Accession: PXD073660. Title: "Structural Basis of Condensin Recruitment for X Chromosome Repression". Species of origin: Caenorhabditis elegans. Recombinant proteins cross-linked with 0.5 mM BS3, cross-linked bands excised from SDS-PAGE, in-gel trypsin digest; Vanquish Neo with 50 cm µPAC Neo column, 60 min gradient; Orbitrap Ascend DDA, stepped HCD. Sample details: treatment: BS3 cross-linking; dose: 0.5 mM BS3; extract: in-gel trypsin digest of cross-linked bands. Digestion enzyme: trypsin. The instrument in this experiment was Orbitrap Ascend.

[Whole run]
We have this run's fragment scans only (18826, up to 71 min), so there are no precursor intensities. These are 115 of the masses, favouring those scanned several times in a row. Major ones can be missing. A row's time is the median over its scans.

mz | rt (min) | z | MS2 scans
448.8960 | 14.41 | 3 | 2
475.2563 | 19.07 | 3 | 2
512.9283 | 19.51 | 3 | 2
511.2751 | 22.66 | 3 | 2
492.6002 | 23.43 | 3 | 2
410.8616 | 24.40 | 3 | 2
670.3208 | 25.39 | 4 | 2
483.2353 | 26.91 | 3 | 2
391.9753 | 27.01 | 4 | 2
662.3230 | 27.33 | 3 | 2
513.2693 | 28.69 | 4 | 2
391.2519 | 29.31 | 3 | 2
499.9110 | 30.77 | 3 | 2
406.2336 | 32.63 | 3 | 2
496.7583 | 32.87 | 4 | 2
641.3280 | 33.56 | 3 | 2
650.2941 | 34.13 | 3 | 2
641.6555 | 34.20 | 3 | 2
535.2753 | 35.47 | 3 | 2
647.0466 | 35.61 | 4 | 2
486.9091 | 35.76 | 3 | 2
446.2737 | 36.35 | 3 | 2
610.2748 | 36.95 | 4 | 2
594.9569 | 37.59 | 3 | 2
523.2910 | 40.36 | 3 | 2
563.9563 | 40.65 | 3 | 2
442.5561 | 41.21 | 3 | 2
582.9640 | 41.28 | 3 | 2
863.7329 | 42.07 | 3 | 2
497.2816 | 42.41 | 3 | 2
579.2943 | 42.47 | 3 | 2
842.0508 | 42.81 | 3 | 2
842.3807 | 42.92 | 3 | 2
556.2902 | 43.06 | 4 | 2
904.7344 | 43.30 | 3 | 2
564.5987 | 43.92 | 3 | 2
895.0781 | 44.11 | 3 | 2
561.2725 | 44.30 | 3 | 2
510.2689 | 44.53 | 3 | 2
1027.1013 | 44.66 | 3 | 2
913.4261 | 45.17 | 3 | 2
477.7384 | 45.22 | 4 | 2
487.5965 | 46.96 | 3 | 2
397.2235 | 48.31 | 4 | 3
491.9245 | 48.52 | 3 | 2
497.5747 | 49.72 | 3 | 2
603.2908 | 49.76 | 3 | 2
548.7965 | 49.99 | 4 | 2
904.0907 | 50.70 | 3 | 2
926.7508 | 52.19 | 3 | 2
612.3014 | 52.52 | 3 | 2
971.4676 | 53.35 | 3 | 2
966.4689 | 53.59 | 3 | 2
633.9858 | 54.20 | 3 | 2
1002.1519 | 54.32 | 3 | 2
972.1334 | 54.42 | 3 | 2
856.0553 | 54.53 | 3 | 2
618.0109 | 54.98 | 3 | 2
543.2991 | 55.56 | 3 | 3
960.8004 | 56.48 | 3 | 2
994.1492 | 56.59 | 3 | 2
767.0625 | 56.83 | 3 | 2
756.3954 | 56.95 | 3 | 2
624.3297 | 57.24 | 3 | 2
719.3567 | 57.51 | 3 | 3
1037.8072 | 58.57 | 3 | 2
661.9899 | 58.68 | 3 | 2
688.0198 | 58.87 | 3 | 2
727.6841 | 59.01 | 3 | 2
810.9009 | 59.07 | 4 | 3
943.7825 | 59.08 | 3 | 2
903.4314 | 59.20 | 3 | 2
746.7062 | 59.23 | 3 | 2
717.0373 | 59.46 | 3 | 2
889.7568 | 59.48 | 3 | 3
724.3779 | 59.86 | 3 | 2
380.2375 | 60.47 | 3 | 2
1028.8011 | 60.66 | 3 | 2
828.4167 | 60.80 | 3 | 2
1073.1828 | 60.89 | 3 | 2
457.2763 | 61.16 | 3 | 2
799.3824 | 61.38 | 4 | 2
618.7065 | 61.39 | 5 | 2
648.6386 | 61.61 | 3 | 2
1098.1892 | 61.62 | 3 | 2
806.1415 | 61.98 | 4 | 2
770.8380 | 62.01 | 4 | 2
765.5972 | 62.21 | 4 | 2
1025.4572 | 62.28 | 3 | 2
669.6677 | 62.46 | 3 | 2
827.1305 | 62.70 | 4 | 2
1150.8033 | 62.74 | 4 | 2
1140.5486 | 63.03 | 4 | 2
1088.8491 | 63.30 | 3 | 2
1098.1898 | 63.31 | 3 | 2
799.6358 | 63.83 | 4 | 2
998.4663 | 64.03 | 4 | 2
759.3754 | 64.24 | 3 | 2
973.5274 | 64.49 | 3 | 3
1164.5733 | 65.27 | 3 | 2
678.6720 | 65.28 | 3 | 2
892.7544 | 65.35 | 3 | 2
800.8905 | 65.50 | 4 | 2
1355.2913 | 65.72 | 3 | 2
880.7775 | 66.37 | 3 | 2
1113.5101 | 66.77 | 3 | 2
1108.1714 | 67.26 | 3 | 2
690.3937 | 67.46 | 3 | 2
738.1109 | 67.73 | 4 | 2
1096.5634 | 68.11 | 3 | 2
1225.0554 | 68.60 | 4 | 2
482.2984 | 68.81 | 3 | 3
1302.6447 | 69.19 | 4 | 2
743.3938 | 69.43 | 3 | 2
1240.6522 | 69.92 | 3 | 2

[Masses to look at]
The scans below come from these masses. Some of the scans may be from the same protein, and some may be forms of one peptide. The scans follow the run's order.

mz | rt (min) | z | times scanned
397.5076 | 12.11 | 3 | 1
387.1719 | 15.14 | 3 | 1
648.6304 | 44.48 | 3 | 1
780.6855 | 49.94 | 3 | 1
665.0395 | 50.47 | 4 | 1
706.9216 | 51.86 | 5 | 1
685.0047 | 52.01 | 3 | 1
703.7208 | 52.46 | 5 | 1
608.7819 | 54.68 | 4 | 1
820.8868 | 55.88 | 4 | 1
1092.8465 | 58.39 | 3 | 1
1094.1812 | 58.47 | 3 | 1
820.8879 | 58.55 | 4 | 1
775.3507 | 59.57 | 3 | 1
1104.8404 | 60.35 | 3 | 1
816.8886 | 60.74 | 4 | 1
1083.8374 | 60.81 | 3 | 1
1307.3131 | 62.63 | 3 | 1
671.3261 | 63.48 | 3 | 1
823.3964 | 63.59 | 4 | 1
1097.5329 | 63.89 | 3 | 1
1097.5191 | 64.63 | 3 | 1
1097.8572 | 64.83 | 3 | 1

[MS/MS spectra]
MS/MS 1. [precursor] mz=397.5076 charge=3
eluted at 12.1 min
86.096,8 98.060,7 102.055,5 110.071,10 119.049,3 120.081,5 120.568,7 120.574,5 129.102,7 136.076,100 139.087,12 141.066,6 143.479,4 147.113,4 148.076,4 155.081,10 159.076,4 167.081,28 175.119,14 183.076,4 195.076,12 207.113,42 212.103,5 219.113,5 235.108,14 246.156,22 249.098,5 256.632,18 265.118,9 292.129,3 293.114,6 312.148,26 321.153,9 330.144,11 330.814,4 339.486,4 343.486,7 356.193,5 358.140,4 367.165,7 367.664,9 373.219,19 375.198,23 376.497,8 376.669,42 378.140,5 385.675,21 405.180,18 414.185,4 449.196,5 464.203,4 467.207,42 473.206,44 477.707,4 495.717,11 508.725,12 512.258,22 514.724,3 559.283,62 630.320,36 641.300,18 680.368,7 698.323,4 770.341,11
Candidates:
1) [+57.0215]-EAYEEHEAR, 35%
2) E[+57.0215]AYEEHEAR, 15%
3) EAYE[+57.0215]EHEAR, 5%
4) something else, 45%
Protein: Chromosome condensation protein dpy-27 (dpy-27, P48996), if the peptide is right
Ions assigned for the first candidate: 175.119 y1 | 246.156 y2 | 375.198 y3 | 512.258 y4 | 256.632 y4++ | 641.300 y5 | 321.153 y5++ | 770.341 y6 | 385.675 y6++ | 467.207 y7++ | 312.148 y5-H2O++ | 376.669 y6-H2O++ | 159.076 a1 | 207.113 internal AY-CO | 235.108 internal AY | 265.118 internal YE-CO | 293.114 internal YE | 102.055 imm(E) | 110.071 imm(H) | 136.076 imm(Y)

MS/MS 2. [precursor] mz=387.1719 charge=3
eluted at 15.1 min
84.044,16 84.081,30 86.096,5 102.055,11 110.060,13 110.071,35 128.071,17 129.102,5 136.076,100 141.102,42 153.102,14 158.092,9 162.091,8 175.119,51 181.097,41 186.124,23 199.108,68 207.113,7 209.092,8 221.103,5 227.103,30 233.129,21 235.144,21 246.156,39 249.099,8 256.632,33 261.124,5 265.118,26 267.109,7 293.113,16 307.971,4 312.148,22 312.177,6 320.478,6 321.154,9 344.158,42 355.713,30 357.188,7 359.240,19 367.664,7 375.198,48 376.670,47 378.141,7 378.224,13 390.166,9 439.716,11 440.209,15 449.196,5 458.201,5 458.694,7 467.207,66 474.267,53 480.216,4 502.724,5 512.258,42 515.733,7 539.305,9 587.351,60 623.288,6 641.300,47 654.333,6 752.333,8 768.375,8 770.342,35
Candidates:
1) [+26.0157]-EAYEEHEAR, 90%
Protein: Chromosome condensation protein dpy-27 (dpy-27, P48996)
Ions assigned: 175.119 y1 | 246.156 y2 | 375.198 y3 | 512.258 y4 | 256.632 y4++ | 641.300 y5 | 321.154 y5++ | 770.342 y6 | 467.207 y7++ | 502.724 y8++ | 227.103 b2 | 390.166 b3 | 158.092 y1-NH3 | 357.188 y3-H2O | 623.288 y5-H2O | 312.148 y5-H2O++ | 752.333 y6-H2O | 376.670 y6-H2O++ | 458.201 y7-H2O++ | 458.694 y7-NH3++ | 209.092 b2-H2O | 128.071 a1 | 199.108 a2 | 249.099 internal EH-H2O | 265.118 internal YE-CO | 267.109 internal EH | 293.113 internal YE | 84.044 imm(E-H2O) | 102.055 imm(E) | 110.071 imm(H) | 136.076 imm(Y)

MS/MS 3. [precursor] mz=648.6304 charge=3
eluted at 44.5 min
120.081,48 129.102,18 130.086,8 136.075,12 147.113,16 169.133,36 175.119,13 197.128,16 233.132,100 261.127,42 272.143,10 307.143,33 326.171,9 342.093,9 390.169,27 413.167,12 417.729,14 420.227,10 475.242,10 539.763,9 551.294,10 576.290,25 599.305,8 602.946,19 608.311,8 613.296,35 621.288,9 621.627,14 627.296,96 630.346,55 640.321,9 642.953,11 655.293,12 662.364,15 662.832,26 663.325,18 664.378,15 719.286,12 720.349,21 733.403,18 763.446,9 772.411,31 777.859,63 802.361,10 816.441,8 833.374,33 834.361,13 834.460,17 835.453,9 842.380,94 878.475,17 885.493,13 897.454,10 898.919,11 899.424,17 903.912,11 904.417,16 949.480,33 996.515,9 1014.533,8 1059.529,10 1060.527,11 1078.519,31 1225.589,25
Candidates:
1) M[+15.9949]LEDDVFEDTANKIC[+57.0215]K, 99%
Protein: Chromosome condensation protein dpy-27 (dpy-27, P48996)
Ions assigned: 147.113 y1 | 307.143 y2 | 420.227 y3 | 662.364 y5 | 733.403 y6 | 417.729 y7++ | 949.480 y8 | 475.242 y8++ | 1078.519 y9 | 539.763 y9++ | 1225.589 y10 | 613.296 y10++ | 662.832 y11++ | 720.349 y12++ | 777.859 y13++ | 842.380 y14++ | 898.919 y15++ | 261.127 b2 | 390.169 b3 | 719.286 b6 | 129.102 y1-H2O | 130.086 y1-NH3 | 816.441 y7-H2O | 833.374 y14-H2O++ | 197.128 b2-CH4SO | 326.171 b3-CH4SO | 655.293 b6-CH4SO | 802.361 b7-CH4SO | 233.132 a2 | 627.296 p-CH4SO+++ | 642.953 p-NH3+++ | 120.081 imm(F) | 899.424 y15++ 13C

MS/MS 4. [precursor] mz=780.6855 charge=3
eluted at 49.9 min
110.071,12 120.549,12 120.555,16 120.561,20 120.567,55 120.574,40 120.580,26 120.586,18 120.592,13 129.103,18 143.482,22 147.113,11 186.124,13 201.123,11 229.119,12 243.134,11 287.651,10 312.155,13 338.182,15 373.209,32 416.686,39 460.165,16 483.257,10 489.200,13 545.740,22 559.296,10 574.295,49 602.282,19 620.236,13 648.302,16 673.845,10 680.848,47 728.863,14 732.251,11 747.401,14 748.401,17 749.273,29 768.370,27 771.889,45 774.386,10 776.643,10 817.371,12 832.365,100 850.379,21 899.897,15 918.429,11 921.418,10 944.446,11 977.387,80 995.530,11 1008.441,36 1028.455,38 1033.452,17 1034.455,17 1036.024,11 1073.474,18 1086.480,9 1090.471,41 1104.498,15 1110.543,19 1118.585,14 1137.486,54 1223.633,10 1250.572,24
Candidates:
1) TM[+15.9949]ADNAELDIIESAWM[+31.9898]QPEK, 65%
2) TM[+15.9949]ADNAELDIIESAW[+31.9898]MQPEK, 20%
Protein: Chromosome condensation protein dpy-27 (dpy-27, P48996)
Ions assigned for the first candidate: 147.113 y1 | 373.209 y3 | 850.379 y6 | 921.418 y7 | 1008.441 y8 | 1137.486 y9 | 1250.572 y10 | 620.236 b6 | 749.273 b7 | 977.387 b9 | 1090.471 b10 | 129.103 y1-H2O | 483.257 y4-H2O | 832.365 y6-H2O | 416.686 y6-H2O++ | 944.446 y16-H2O++ | 732.251 b7-NH3

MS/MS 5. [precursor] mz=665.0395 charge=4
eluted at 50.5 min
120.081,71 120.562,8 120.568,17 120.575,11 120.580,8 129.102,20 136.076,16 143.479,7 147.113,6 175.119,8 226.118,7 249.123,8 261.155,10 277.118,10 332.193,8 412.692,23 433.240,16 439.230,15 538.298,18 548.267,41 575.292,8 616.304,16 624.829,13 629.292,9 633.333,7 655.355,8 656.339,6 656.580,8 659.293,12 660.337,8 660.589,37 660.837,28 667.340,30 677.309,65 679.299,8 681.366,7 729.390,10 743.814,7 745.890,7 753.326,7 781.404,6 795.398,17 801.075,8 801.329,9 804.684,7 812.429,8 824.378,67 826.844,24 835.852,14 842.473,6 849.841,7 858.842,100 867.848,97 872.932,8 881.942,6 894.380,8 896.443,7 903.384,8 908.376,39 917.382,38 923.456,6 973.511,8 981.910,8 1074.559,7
Candidates:
1) EAYEEHEARM[+15.9949]LEDDVFEDTANK, 90%
Protein: Chromosome condensation protein dpy-27 (dpy-27, P48996)
Ions assigned: 147.113 y1 | 261.155 y2 | 332.193 y3 | 433.240 y4 | 548.267 y5 | 677.309 y6 | 824.378 y7 | 412.692 y7++ | 679.299 y17+++ | 867.848 b14++ | 917.382 b15++ | 129.102 y1-H2O | 659.293 y6-H2O | 743.814 b12-H2O++ | 801.329 b13-H2O++ | 858.842 b14-H2O++ | 908.376 b15-H2O++ | 981.910 b16-H2O++ | 249.123 internal FE-CO | 277.118 internal FE | 120.081 imm(F) | 136.076 imm(Y)

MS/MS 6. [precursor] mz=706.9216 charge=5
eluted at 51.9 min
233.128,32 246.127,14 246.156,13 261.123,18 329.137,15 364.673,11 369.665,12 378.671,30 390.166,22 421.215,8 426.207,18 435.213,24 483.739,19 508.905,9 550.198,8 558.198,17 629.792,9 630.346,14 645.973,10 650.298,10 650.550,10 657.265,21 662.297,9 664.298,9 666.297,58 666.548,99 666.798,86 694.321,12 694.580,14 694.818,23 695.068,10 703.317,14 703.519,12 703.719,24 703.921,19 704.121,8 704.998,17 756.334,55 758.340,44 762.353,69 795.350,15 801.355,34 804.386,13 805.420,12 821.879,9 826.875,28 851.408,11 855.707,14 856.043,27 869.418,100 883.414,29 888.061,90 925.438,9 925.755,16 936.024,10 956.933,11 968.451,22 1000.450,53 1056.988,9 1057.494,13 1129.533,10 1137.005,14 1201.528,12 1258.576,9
Candidates:
1) M[+15.9949]TDGHVVLPYEC[+57.0215]ISM[+15.9949]IEPHREAYEEHEAR, 98%
Protein: Chromosome condensation protein dpy-27 (dpy-27, P48996)
Ions assigned: 246.156 y2 | 762.353 y12++ | 826.875 y13++ | 883.414 y14++ | 956.933 y15++ | 1000.450 y16++ | 1056.988 y17++ | 704.998 y17+++ | 1137.005 y18++ | 758.340 y18+++ | 1201.528 y19++ | 801.355 y19+++ | 855.707 y20+++ | 888.061 y21+++ | 925.755 y22+++ | 558.198 b5 | 657.265 b6 | 329.137 b6++ | 756.334 b7 | 378.671 b7++ | 869.418 b8 | 435.213 b8++ | 483.739 b9++ | 1129.533 b10 | 1258.576 b11 | 629.792 b11++ | 968.451 y16-CH4SO++ | 369.665 b7-H2O++ | 805.420 b8-CH4SO | 851.408 b8-H2O | 426.207 b8-H2O++ | 703.317 p-H2O^5 | 703.519 p-NH3^5 | 233.128 internal PY-CO | 261.123 internal PY | 390.166 internal PYE | 550.198 internal PYEC[+57.0215] | 703.719 p-NH3^5 13C | 703.921 p-NH3^5 13C2 | 704.121 p-NH3^5 13C3 | 856.043 y20+++ 13C | 1057.494 y17++ 13C

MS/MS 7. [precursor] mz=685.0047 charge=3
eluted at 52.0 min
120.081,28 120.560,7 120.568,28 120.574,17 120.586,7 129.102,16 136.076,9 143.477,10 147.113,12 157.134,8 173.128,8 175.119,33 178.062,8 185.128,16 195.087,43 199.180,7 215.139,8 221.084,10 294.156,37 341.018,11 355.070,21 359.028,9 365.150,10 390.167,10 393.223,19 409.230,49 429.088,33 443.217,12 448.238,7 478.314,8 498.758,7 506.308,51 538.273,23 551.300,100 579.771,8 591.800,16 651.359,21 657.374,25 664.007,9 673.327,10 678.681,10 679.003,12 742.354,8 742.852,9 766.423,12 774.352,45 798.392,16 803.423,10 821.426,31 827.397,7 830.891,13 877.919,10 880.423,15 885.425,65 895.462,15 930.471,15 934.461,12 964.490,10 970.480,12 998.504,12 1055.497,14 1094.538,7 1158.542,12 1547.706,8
Candidates:
1) GHVVLPYEC[+57.0215]ISM[+15.9949]IEPHR, 99%
Protein: Chromosome condensation protein dpy-27 (dpy-27, P48996)
Ions assigned: 175.119 y1 | 409.230 y3 | 538.273 y4 | 651.359 y5 | 798.392 y6 | 885.425 y7 | 443.217 y7++ | 998.504 y8 | 1158.542 y9 | 579.771 y9++ | 1547.706 y12 | 774.352 y12++ | 830.891 y13++ | 880.423 y14++ | 195.087 b2 | 294.156 b3 | 393.223 b4 | 506.308 b5 | 766.423 b7 | 895.462 b8 | 448.238 b8++ | 1055.497 b9 | 821.426 y7-CH4SO | 1094.538 y9-CH4SO | 742.354 y12-CH4SO++ | 478.314 a5 | 679.003 p-H2O+++ | 390.167 internal PYE | 136.076 imm(Y) | 742.852 y12-CH4SO++ 13C

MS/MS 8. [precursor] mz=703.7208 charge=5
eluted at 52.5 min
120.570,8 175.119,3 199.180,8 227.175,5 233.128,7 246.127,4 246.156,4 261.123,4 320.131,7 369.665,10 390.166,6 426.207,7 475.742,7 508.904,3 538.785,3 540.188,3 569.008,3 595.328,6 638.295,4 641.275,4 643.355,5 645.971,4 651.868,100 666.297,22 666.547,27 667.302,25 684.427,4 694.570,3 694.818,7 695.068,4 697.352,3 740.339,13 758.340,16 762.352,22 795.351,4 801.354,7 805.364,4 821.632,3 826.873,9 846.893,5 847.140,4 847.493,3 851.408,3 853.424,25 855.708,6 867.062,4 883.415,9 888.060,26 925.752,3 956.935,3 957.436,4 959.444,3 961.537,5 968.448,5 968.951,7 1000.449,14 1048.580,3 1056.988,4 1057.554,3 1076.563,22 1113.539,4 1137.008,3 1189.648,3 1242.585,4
Against scan 6, the neutral mass is about 16.00 Da lighter. Shared peaks include scan 6's y15++, y16++, y17++, y18++, y19+++, y20+++, y21+++ and y22+++. Shifted by that mass, divided by the ion's charge: that scan's b6 to 641.275, b7 to 740.339, b8 to 853.424, b9++ to 475.742, b10 to 1113.539.
Candidates:
1) MTDGHVVLPYEC[+57.0215]ISM[+15.9949]IEPHREAYEEHEAR, 99%
Protein: Chromosome condensation protein dpy-27 (dpy-27, P48996)
Ions assigned: 175.119 y1 | 246.156 y2 | 762.352 y12++ | 826.873 y13++ | 883.415 y14++ | 956.935 y15++ | 638.295 y15+++ | 1000.449 y16++ | 667.302 y16+++ | 1056.988 y17++ | 1137.008 y18++ | 801.354 y19+++ | 855.708 y20+++ | 888.060 y21+++ | 925.752 y22+++ | 641.275 b6 | 740.339 b7 | 853.424 b8 | 475.742 b9++ | 1113.539 b10 | 1242.585 b11 | 968.448 y16-CH4SO++ | 390.166 internal PYE | 957.436 y15++ 13C | 968.951 y16-CH4SO++ 13C

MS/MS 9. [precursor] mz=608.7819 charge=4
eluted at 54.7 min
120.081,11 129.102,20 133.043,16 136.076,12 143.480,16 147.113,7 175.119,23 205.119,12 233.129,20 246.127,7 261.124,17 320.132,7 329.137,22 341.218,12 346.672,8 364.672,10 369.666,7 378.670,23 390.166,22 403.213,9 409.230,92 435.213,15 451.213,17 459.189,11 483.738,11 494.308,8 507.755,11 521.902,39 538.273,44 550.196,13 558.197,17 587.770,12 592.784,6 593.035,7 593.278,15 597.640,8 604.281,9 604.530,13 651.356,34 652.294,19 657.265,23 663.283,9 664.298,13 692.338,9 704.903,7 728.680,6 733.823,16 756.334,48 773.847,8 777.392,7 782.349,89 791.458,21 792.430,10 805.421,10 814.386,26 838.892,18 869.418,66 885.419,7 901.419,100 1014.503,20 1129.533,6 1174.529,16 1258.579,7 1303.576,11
Relative to scan 7, this peptide measures about 379.11 Da heavier. Recurring here: scan 7's y1, y3, y4 and y5.
Candidates:
1) M[+15.9949]TDGHVVLPYEC[+57.0215]ISM[+31.9898]IEPHR, 90%
Protein: Chromosome condensation protein dpy-27 (dpy-27, P48996)
Ions assigned: 175.119 y1 | 409.230 y3 | 205.119 y3++ | 538.273 y4 | 651.356 y5 | 814.386 y6 | 901.419 y7 | 451.213 y7++ | 1014.503 y8 | 507.755 y8++ | 1174.529 y9 | 587.770 y9++ | 1303.576 y10 | 652.294 y10++ | 733.823 y11++ | 782.349 y12++ | 521.902 y12+++ | 838.892 y13++ | 728.680 y18+++ | 558.197 b5 | 657.265 b6 | 329.137 b6++ | 756.334 b7 | 378.670 b7++ | 869.418 b8 | 435.213 b8++ | 483.738 b9++ | 1129.533 b10 | 1258.579 b11 | 261.124 y4-NH3++ | 320.132 b6-H2O++ | 692.338 b7-CH4SO | 369.666 b7-H2O++ | 805.421 b8-CH4SO | 592.784 p-CH4SO++++ | 604.281 p-H2O++++ | 604.530 p-NH3++++ | 390.166 internal PYE | 550.196 internal PYEC[+57.0215] | 663.283 internal PYEC[+57.0215]I | 133.043 imm(C(cam)) | 136.076 imm(Y) | 593.035 p-CH4SO++++ 13C

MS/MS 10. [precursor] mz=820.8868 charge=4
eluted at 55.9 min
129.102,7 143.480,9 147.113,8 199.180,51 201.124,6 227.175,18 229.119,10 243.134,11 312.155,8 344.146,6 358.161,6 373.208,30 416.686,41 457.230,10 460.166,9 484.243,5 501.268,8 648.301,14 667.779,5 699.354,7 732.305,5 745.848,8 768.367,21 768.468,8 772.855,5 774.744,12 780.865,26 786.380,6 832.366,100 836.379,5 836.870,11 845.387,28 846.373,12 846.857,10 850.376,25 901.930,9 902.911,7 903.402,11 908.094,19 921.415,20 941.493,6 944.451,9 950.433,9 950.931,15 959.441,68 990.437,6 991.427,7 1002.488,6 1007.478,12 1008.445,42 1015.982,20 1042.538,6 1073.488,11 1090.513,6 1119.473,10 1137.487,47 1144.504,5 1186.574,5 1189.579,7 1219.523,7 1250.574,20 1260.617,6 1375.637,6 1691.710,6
Candidates:
1) IIDDLENKTM[+15.9949]ADNAELDIIESAW[+31.9898]MQPEK, 50%
2) IIDDLENKTM[+15.9949]ADNAELDIIESAWM[+31.9898]QPEK, 40%
Protein: Chromosome condensation protein dpy-27 (dpy-27, P48996)
Ions assigned for the first candidate: 147.113 y1 | 373.208 y3 | 501.268 y4 | 850.376 y6 | 921.415 y7 | 1008.445 y8 | 1137.487 y9 | 1250.574 y10 | 227.175 b2 | 457.230 b4 | 699.354 b6 | 941.493 b8 | 1042.538 b9 | 1189.579 b10 | 1260.617 b11 | 1375.637 b12 | 780.865 b14++ | 845.387 b15++ | 901.930 b16++ | 959.441 b17++ | 1015.982 b18++ | 129.102 y1-H2O | 484.243 y4-NH3 | 832.366 y6-H2O | 416.686 y6-H2O++ | 903.402 y7-H2O | 990.437 y8-H2O | 991.427 y8-NH3 | 1119.473 y9-H2O | 944.451 y16-H2O++ | 836.379 b15-H2O++ | 836.870 b15-NH3++ | 950.433 b17-H2O++ | 950.931 b17-NH3++ | 1007.478 b18-NH3++ | 199.180 a2 | 201.124 internal ID-CO | 229.119 internal ID | 243.134 internal LE | 344.146 internal IDD | 358.161 internal DLE

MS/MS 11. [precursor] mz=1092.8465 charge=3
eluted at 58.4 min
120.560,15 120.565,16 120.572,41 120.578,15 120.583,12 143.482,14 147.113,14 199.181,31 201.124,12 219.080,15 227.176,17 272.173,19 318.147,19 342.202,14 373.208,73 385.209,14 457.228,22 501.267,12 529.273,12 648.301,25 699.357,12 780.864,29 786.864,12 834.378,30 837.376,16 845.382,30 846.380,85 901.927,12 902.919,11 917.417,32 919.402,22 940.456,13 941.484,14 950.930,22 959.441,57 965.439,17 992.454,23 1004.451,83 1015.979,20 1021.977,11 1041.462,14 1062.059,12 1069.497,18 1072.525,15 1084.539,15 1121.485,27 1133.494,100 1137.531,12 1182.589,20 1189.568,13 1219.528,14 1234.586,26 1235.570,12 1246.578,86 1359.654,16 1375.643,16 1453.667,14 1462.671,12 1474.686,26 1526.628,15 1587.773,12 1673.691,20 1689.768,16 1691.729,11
Candidates: unidentified

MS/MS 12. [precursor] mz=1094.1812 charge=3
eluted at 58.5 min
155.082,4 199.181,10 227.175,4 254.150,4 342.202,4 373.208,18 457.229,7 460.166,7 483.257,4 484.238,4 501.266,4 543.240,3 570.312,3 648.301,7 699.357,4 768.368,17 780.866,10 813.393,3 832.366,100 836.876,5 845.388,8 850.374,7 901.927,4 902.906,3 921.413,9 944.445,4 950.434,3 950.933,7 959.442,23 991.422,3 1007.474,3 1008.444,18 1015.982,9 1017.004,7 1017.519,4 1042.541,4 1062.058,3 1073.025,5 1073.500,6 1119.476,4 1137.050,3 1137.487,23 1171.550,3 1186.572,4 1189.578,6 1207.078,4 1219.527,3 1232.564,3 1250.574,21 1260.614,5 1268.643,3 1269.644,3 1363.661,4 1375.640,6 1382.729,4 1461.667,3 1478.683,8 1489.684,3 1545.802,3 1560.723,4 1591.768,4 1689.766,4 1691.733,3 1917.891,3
Candidates:
1) IIDDLENKTM[+15.9949]ADNAELDIIESAW[+31.9898]MQPEK, 55%
2) IIDDLENKTM[+15.9949]ADNAELDIIESAWM[+31.9898]QPEK, 35%
Protein: Chromosome condensation protein dpy-27 (dpy-27, P48996)
Ions assigned for the first candidate: 373.208 y3 | 501.266 y4 | 850.374 y6 | 921.413 y7 | 1008.444 y8 | 1137.487 y9 | 1250.574 y10 | 1363.661 y11 | 1478.683 y12 | 1591.768 y13 | 227.175 b2 | 342.202 b3 | 457.229 b4 | 570.312 b5 | 699.357 b6 | 813.393 b7 | 1042.541 b9 | 1189.578 b10 | 1260.614 b11 | 1375.640 b12 | 1489.684 b13 | 1560.723 b14 | 780.866 b14++ | 1689.766 b15 | 845.388 b15++ | 901.927 b16++ | 1917.891 b17 | 959.442 b17++ | 1015.982 b18++ | 1137.050 b20++ | 483.257 y4-H2O | 484.238 y4-NH3 | 832.366 y6-H2O | 991.422 y8-NH3 | 1119.476 y9-H2O | 1232.564 y10-H2O | 1461.667 y12-NH3 | 944.445 y16-H2O++ | 836.876 b15-NH3++ | 950.434 b17-H2O++ | 950.933 b17-NH3++ | 1007.474 b18-NH3++ | 1207.078 b22-H2O++ | 199.181 a2

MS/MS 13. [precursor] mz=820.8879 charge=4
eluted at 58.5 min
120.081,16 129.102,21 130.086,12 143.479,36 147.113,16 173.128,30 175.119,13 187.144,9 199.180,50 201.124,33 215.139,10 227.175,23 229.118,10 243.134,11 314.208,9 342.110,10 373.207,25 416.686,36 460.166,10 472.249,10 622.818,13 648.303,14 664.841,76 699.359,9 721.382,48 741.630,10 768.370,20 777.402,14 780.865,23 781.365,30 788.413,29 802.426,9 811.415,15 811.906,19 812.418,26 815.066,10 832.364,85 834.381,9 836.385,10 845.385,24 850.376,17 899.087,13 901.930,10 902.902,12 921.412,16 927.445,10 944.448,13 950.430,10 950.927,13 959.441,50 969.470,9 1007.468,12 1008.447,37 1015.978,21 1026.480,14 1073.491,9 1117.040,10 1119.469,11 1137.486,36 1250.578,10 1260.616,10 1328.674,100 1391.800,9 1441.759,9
Candidates:
1) IIDDLENKTM[+15.9949]ADNAELDIIESAWM[+31.9898]QPEK, 60%
2) IIDDLENKTM[+15.9949]ADNAELDIIESAW[+31.9898]MQPEK, 30%
Protein: Chromosome condensation protein dpy-27 (dpy-27, P48996)
Ions assigned for the first candidate: 147.113 y1 | 373.207 y3 | 850.376 y6 | 921.412 y7 | 1008.447 y8 | 1137.486 y9 | 1250.578 y10 | 227.175 b2 | 699.359 b6 | 1260.616 b11 | 780.865 b14++ | 845.385 b15++ | 901.930 b16++ | 959.441 b17++ | 1015.978 b18++ | 129.102 y1-H2O | 130.086 y1-NH3 | 832.364 y6-H2O | 416.686 y6-H2O++ | 1119.469 y9-H2O | 944.448 y16-H2O++ | 836.385 b15-H2O++ | 950.430 b17-H2O++ | 950.927 b17-NH3++ | 1007.468 b18-NH3++ | 199.180 a2 | 314.208 a3 | 201.124 internal ID-CO | 215.139 internal LE-CO | 229.118 internal ID | 243.134 internal LE | 781.365 b14++ 13C

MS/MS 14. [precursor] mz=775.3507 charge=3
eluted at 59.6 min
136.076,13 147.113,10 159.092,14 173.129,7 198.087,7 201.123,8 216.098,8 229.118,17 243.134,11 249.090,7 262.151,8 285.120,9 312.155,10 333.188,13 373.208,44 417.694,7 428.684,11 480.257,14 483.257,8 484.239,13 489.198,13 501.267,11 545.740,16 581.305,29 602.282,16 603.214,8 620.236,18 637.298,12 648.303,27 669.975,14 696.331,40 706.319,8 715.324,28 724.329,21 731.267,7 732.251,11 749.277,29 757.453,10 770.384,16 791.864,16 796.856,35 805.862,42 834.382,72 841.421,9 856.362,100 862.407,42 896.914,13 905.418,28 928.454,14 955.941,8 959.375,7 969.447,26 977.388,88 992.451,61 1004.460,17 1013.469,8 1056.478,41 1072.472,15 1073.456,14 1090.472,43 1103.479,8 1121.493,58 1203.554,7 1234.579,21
Candidates:
1) TM[+15.9949]ADNAELDIIESAWM[+15.9949]QPEK, 99%
Protein: Chromosome condensation protein dpy-27 (dpy-27, P48996)
Ions assigned: 147.113 y1 | 373.208 y3 | 501.267 y4 | 648.303 y5 | 834.382 y6 | 417.694 y6++ | 905.418 y7 | 992.451 y8 | 1121.493 y9 | 1234.579 y10 | 249.090 b2 | 620.236 b6 | 749.277 b7 | 977.388 b9 | 1090.472 b10 | 1203.554 b11 | 483.257 y4-H2O | 484.239 y4-NH3 | 770.384 y6-CH4SO | 841.421 y7-CH4SO | 928.454 y8-CH4SO | 1103.479 y9-H2O | 603.214 b6-NH3 | 731.267 b7-H2O | 732.251 b7-NH3 | 959.375 b9-H2O | 1072.472 b10-H2O | 1073.456 b10-NH3 | 201.123 internal LD-CO | 229.118 internal LD | 243.134 internal EL | 159.092 imm(W)

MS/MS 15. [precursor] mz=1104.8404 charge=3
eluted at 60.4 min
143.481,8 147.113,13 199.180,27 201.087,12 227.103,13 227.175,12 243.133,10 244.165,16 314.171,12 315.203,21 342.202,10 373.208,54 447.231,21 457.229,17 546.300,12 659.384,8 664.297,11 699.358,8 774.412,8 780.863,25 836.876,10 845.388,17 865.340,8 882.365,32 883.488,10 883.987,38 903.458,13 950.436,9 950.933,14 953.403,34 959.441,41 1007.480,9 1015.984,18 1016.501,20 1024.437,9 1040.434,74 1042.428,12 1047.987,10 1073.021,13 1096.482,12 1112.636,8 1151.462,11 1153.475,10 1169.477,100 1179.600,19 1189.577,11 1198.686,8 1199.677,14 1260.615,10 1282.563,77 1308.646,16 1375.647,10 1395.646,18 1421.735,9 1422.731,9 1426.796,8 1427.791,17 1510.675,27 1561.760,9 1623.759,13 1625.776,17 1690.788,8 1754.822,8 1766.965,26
Candidates:
1) IIDDLENKTMADNAELDIIES[+79.9663]AWMQPEK, 25%
2) something else, 75%
Protein: Chromosome condensation protein dpy-27 (dpy-27, P48996), if the peptide is right
Ions assigned: 147.113 y1 | 373.208 y3 | 227.175 b2 | 342.202 b3 | 457.229 b4 | 699.358 b6 | 1510.675 b26-NH3++ | 199.180 a2

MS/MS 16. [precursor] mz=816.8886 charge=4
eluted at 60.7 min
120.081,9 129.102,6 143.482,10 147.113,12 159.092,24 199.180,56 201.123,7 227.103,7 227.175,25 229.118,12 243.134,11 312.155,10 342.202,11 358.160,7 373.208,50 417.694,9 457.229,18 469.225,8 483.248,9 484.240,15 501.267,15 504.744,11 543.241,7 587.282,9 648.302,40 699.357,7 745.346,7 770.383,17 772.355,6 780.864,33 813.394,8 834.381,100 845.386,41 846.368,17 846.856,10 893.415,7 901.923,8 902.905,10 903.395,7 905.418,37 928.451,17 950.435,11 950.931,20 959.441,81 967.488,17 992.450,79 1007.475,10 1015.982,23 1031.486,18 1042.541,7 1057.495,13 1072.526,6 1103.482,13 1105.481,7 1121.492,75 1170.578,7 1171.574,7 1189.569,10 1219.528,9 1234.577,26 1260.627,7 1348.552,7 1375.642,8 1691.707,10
Compared with scan 14, this peptide measures about 940.50 Da heavier. Recurring here: scan 14's y4, y5, y6, y6++, y7, y8, y9 and y10. Shifted by that mass: that scan's b2 to 1189.569 (b10 here).
Candidates:
1) IIDDLENKTM[+15.9949]ADNAELDIIESAWM[+15.9949]QPEK, 99%
Protein: Chromosome condensation protein dpy-27 (dpy-27, P48996)
Ions assigned: 147.113 y1 | 373.208 y3 | 501.267 y4 | 648.302 y5 | 834.381 y6 | 417.694 y6++ | 905.418 y7 | 992.450 y8 | 1121.492 y9 | 1234.577 y10 | 227.175 b2 | 342.202 b3 | 457.229 b4 | 699.357 b6 | 813.394 b7 | 1042.541 b9 | 1189.569 b10 | 1375.642 b12 | 745.346 b13++ | 780.864 b14++ | 845.386 b15++ | 901.923 b16++ | 959.441 b17++ | 1015.982 b18++ | 1072.526 b19++ | 129.102 y1-H2O | 484.240 y4-NH3 | 770.383 y6-CH4SO | 928.451 y8-CH4SO | 1057.495 y9-CH4SO | 1103.482 y9-H2O | 1170.578 y10-CH4SO | 1171.574 b10-H2O | 772.355 b14-NH3++ | 893.415 b16-NH3++ | 950.435 b17-H2O++ | 950.931 b17-NH3++ | 1007.475 b18-NH3++ | 199.180 a2 | 201.123 internal ID-CO | 227.103 internal PE | 229.118 internal ID | 243.134 internal LE | 358.160 internal DLE | 159.092 imm(W)

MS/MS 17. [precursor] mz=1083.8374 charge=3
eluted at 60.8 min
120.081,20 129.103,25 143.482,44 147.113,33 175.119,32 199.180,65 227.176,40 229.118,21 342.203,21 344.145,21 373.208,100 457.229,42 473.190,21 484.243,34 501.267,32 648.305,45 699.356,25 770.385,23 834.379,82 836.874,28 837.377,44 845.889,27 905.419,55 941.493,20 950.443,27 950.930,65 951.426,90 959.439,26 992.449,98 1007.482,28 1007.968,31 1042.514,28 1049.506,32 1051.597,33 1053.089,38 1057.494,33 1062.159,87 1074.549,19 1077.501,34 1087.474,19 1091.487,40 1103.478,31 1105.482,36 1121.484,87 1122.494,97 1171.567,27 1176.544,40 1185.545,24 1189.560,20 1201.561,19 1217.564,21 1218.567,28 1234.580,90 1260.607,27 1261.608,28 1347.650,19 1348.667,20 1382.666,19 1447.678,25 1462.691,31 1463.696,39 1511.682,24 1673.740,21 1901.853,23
Candidates:
1) IIDDLENKTMADNAELDIIESAWM[+15.9949]QPEK at M+1, 85%
2) something else, 15%
Protein: Chromosome condensation protein dpy-27 (dpy-27, P48996)
Ions assigned: 147.113 y1 | 373.208 y3 | 501.267 y4 | 648.305 y5 | 834.379 y6 | 905.419 y7 | 992.449 y8 | 1121.484 y9 | 1234.580 y10 | 1347.650 y11 | 1462.691 y12 | 1218.567 y21++ | 1511.682 y26++ | 227.176 b2 | 342.203 b3 | 457.229 b4 | 699.356 b6 | 941.493 b8 | 1673.740 b15 | 837.377 b15++ | 1901.853 b17 | 951.426 b17++ | 1007.968 b18++ | 129.103 y1-H2O | 484.243 y4-NH3 | 770.385 y6-CH4SO | 1057.494 y9-CH4SO | 1103.478 y9-H2O | 1217.564 y10-NH3 | 199.180 a2 | 1077.501 p-H2O+++ | 229.118 internal ID | 344.145 internal IDD | 473.190 internal DDLE | 1122.494 y9 13C | 1463.696 y12 13C

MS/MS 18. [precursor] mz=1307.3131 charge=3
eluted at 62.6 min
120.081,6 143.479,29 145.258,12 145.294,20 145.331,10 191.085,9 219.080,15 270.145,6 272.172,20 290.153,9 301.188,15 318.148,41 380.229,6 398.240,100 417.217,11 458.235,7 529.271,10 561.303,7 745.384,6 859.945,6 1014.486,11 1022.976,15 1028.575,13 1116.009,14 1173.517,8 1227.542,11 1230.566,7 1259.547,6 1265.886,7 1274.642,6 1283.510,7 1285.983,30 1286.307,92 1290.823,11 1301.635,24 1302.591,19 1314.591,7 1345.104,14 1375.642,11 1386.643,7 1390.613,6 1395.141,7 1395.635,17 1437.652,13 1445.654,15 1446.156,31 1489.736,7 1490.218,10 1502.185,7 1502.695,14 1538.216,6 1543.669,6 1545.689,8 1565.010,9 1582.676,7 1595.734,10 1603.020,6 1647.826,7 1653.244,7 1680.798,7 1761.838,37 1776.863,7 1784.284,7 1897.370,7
Compared with scan 16, this peptide measures about 655.39 Da heavier. The peaks in common include scan 16's b12. Moved by the same mass, divided by the ion's charge: that scan's y6++ to 745.384 (y12++ here), y8 to 1647.826 (y14 here), y9 to 1776.863 (y15 here).
Candidates:
1) IIDDLENKTM[+15.9949]ADNAELDIIESAWM[+15.9949]QPEKLYPPGK, 90%
Protein: Chromosome condensation protein dpy-27 (dpy-27, P48996)
Ions assigned: 301.188 y3 | 398.240 y4 | 561.303 y5 | 1028.575 y9 | 745.384 y12++ | 1647.826 y14 | 1776.863 y15 | 1490.218 y26++ | 1375.642 b12 | 1761.838 b30++ | 380.229 y4-H2O | 1437.652 b25-H2O++ | 1301.635 p-NH3+++

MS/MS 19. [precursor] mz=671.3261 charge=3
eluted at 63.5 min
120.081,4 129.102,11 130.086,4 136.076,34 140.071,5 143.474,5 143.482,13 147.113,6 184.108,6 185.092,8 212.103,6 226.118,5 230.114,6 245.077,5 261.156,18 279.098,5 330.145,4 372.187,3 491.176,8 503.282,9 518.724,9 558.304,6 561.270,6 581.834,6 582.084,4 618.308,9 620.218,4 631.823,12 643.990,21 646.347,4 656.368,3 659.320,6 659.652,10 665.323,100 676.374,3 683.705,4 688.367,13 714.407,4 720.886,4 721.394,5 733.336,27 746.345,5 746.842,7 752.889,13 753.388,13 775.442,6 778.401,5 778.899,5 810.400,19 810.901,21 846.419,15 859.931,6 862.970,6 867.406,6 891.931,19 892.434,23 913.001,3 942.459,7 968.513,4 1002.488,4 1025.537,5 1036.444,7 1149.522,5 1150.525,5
Candidates:
1) QTYDELM[+15.9949]RIIDDLENK, 99%
Protein: Chromosome condensation protein dpy-27 (dpy-27, P48996)
Ions assigned: 147.113 y1 | 261.156 y2 | 503.282 y4 | 618.308 y5 | 733.336 y6 | 846.419 y7 | 558.304 y9++ | 631.823 y10++ | 688.367 y11++ | 752.889 y12++ | 810.400 y13++ | 891.931 y14++ | 942.459 y15++ | 230.114 b2 | 129.102 y1-H2O | 130.086 y1-NH3 | 372.187 y3-H2O | 656.368 y11-CH4SO++ | 720.886 y12-CH4SO++ | 778.401 y13-CH4SO++ | 859.931 y14-CH4SO++ | 212.103 b2-H2O | 491.176 b4-NH3 | 620.218 b5-NH3 | 1036.444 b8-NH3 | 518.724 b8-NH3++ | 1149.522 b9-NH3 | 746.345 b12-H2O++ | 867.406 b14-H2O++ | 665.323 p-H2O+++ | 245.077 internal DE | 279.098 internal YD | 136.076 imm(Y) | 721.394 y12-CH4SO++ 13C | 746.842 b12-H2O++ 13C | 753.388 y12++ 13C | 778.899 y13-CH4SO++ 13C | 810.901 y13++ 13C | 892.434 y14++ 13C | 1150.525 b9-NH3 13C

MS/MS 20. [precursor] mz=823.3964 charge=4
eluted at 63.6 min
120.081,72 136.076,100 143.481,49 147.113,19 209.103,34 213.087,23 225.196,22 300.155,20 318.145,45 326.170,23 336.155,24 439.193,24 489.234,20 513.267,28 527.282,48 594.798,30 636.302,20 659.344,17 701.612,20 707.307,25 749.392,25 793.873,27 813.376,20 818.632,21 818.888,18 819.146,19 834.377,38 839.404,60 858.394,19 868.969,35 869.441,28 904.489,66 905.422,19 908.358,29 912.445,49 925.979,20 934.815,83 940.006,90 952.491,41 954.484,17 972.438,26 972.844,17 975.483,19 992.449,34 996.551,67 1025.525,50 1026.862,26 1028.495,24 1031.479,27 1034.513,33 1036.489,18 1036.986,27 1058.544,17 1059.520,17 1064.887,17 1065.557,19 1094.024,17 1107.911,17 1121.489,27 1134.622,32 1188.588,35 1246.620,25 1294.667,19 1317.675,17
Candidates:
1) [+42.0106]-IIDDLENKTMADNAELDIIESAWM[+15.9949]QPEK, 35%
2) something else, 65%
Protein: Chromosome condensation protein dpy-27 (dpy-27, P48996), if the peptide is right
Ions assigned: 147.113 y1 | 834.377 y6 | 905.422 y7 | 992.449 y8 | 1121.489 y9 | 793.873 b14++ | 858.394 b15++ | 972.438 b17++ | 818.888 p-H2O++++ | 819.146 p-NH3++++

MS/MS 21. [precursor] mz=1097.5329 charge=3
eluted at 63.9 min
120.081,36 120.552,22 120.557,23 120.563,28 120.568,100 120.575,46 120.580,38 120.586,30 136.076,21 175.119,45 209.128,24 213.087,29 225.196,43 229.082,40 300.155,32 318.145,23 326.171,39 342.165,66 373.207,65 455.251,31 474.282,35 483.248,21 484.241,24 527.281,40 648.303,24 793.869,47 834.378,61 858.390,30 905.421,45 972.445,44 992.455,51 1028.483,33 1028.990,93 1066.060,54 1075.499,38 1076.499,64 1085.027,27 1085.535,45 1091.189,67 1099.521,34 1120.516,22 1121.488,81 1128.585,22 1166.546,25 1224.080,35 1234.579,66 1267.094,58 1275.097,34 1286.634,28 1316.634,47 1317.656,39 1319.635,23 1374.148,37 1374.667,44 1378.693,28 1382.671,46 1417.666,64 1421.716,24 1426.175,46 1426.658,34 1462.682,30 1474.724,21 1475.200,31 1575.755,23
Candidates:
1) IIDDLENK[+42.0470]TMADNAELDIIESAWM[+15.9949]QPEK, 30%
2) something else, 70%
Protein: Chromosome condensation protein dpy-27 (dpy-27, P48996), if the peptide is right
Ions assigned: 373.207 y3 | 648.303 y5 | 834.378 y6 | 905.421 y7 | 992.455 y8 | 1121.488 y9 | 1234.579 y10 | 1462.682 y12 | 1575.755 y13 | 1417.666 y24++ | 1475.200 y25++ | 1028.990 b18++ | 1085.535 b19++ | 483.248 y4-H2O | 484.241 y4-NH3

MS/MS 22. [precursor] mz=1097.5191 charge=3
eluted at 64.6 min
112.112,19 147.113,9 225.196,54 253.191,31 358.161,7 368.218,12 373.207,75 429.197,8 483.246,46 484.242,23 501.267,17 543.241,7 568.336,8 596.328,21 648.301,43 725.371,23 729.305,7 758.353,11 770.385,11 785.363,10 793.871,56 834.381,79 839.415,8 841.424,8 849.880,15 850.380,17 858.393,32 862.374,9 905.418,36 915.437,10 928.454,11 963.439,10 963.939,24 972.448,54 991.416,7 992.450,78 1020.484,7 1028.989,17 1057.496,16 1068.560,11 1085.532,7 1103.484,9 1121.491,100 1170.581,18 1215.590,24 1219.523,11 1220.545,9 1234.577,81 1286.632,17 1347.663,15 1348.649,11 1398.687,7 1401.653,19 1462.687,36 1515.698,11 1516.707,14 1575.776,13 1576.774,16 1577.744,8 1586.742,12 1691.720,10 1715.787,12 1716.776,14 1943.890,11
Candidates: no confident match

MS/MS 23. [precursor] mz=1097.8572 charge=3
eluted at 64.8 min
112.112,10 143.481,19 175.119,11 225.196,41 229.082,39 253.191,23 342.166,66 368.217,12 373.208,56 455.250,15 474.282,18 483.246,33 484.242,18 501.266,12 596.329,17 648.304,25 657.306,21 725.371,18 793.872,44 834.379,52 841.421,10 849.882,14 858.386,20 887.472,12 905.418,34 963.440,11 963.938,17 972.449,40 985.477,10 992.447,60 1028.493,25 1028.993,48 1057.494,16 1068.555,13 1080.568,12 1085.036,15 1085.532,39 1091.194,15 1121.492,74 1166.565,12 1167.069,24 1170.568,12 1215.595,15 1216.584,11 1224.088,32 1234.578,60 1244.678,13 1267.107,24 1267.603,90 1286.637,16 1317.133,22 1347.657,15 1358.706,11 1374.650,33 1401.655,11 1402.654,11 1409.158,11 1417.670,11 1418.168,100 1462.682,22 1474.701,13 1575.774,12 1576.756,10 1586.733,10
Compared with scan 16, the neutral mass is about 27.02 Da heavier. The peaks in common include that scan's y3, y4, y5, y6, y7, y8, y9 and y10. Shifted by that mass: scan 16's b10 to 1216.584, b12 to 1402.654.
Candidates:
1) IIDDLENK[+43.0058]TMADNAELDIIESAWM[+15.9949]QPEK, 70%
2) [+43.0058]-IIDDLENKTMADNAELDIIESAWM[+15.9949]QPEK, 15%
3) something else, 15%
Protein: Chromosome condensation protein dpy-27 (dpy-27, P48996)
Ions assigned for the first candidate: 373.208 y3 | 501.266 y4 | 648.304 y5 | 834.379 y6 | 905.418 y7 | 992.447 y8 | 1121.492 y9 | 1234.578 y10 | 1347.657 y11 | 1462.682 y12 | 1575.774 y13 | 1418.168 y24++ | 1085.532 b9 | 1216.584 b10 | 1402.654 b12 | 484.242 y4-NH3 | 841.421 y7-CH4SO | 1057.494 y9-CH4SO | 1409.158 y24-H2O++ | 849.882 b15-H2O++ | 963.938 b17-H2O++ | 1374.650 a12

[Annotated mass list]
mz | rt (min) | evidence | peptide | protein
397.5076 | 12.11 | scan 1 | [+57.0215]-EAYEEHEAR (only a guess) | dpy-27, if the peptide is right
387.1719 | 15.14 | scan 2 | [+26.0157]-EAYEEHEAR | dpy-27
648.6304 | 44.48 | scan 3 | M[+15.9949]LEDDVFEDTANKIC[+57.0215]K | dpy-27
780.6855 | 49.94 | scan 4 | TM[+15.9949]ADNAELDIIESAWM[+31.9898]QPEK (site uncertain) | dpy-27
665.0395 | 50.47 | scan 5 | EAYEEHEARM[+15.9949]LEDDVFEDTANK | dpy-27
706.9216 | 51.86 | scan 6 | M[+15.9949]TDGHVVLPYEC[+57.0215]ISM[+15.9949]IEPHREAYEEHEAR | dpy-27
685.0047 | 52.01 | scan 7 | GHVVLPYEC[+57.0215]ISM[+15.9949]IEPHR | dpy-27
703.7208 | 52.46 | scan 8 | MTDGHVVLPYEC[+57.0215]ISM[+15.9949]IEPHREAYEEHEAR | dpy-27
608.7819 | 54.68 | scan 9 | M[+15.9949]TDGHVVLPYEC[+57.0215]ISM[+31.9898]IEPHR | dpy-27
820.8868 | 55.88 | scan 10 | IIDDLENKTM[+15.9949]ADNAELDIIESAW[+31.9898]MQPEK (site uncertain) | dpy-27
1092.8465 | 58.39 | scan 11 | not assigned | -
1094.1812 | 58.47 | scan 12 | IIDDLENKTM[+15.9949]ADNAELDIIESAW[+31.9898]MQPEK (site uncertain) | dpy-27
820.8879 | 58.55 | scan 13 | IIDDLENKTM[+15.9949]ADNAELDIIESAWM[+31.9898]QPEK (site uncertain) | dpy-27
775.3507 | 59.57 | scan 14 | TM[+15.9949]ADNAELDIIESAWM[+15.9949]QPEK | dpy-27
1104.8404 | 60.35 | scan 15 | IIDDLENKTMADNAELDIIES[+79.9663]AWMQPEK (only a guess) | dpy-27, if the peptide is right
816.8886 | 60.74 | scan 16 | IIDDLENKTM[+15.9949]ADNAELDIIESAWM[+15.9949]QPEK | dpy-27
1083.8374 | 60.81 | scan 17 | IIDDLENKTMADNAELDIIESAWM[+15.9949]QPEK at M+1 | dpy-27
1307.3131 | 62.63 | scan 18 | IIDDLENKTM[+15.9949]ADNAELDIIESAWM[+15.9949]QPEKLYPPGK | dpy-27
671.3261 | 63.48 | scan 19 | QTYDELM[+15.9949]RIIDDLENK | dpy-27
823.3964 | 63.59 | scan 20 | [+42.0106]-IIDDLENKTMADNAELDIIESAWM[+15.9949]QPEK (only a guess) | dpy-27, if the peptide is right
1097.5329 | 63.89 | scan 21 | IIDDLENK[+42.0470]TMADNAELDIIESAWM[+15.9949]QPEK (only a guess) | dpy-27, if the peptide is right
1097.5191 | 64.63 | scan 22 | not assigned | -
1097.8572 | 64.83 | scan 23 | IIDDLENK[+43.0058]TMADNAELDIIESAWM[+15.9949]QPEK (site uncertain) | dpy-27

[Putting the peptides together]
- Scans 2, 3, 4, 5, 6, 7, 8, 9, 10, 12, 13, 14, 16, 17, 18, 19 and 23: 10 peptides of Chromosome condensation protein dpy-27 (dpy-27, P48996). These scans cover residues 1029-1070 and 1083-1127 of its 1469 residues. Scans 1, 15, 20 and 21 may belong here too.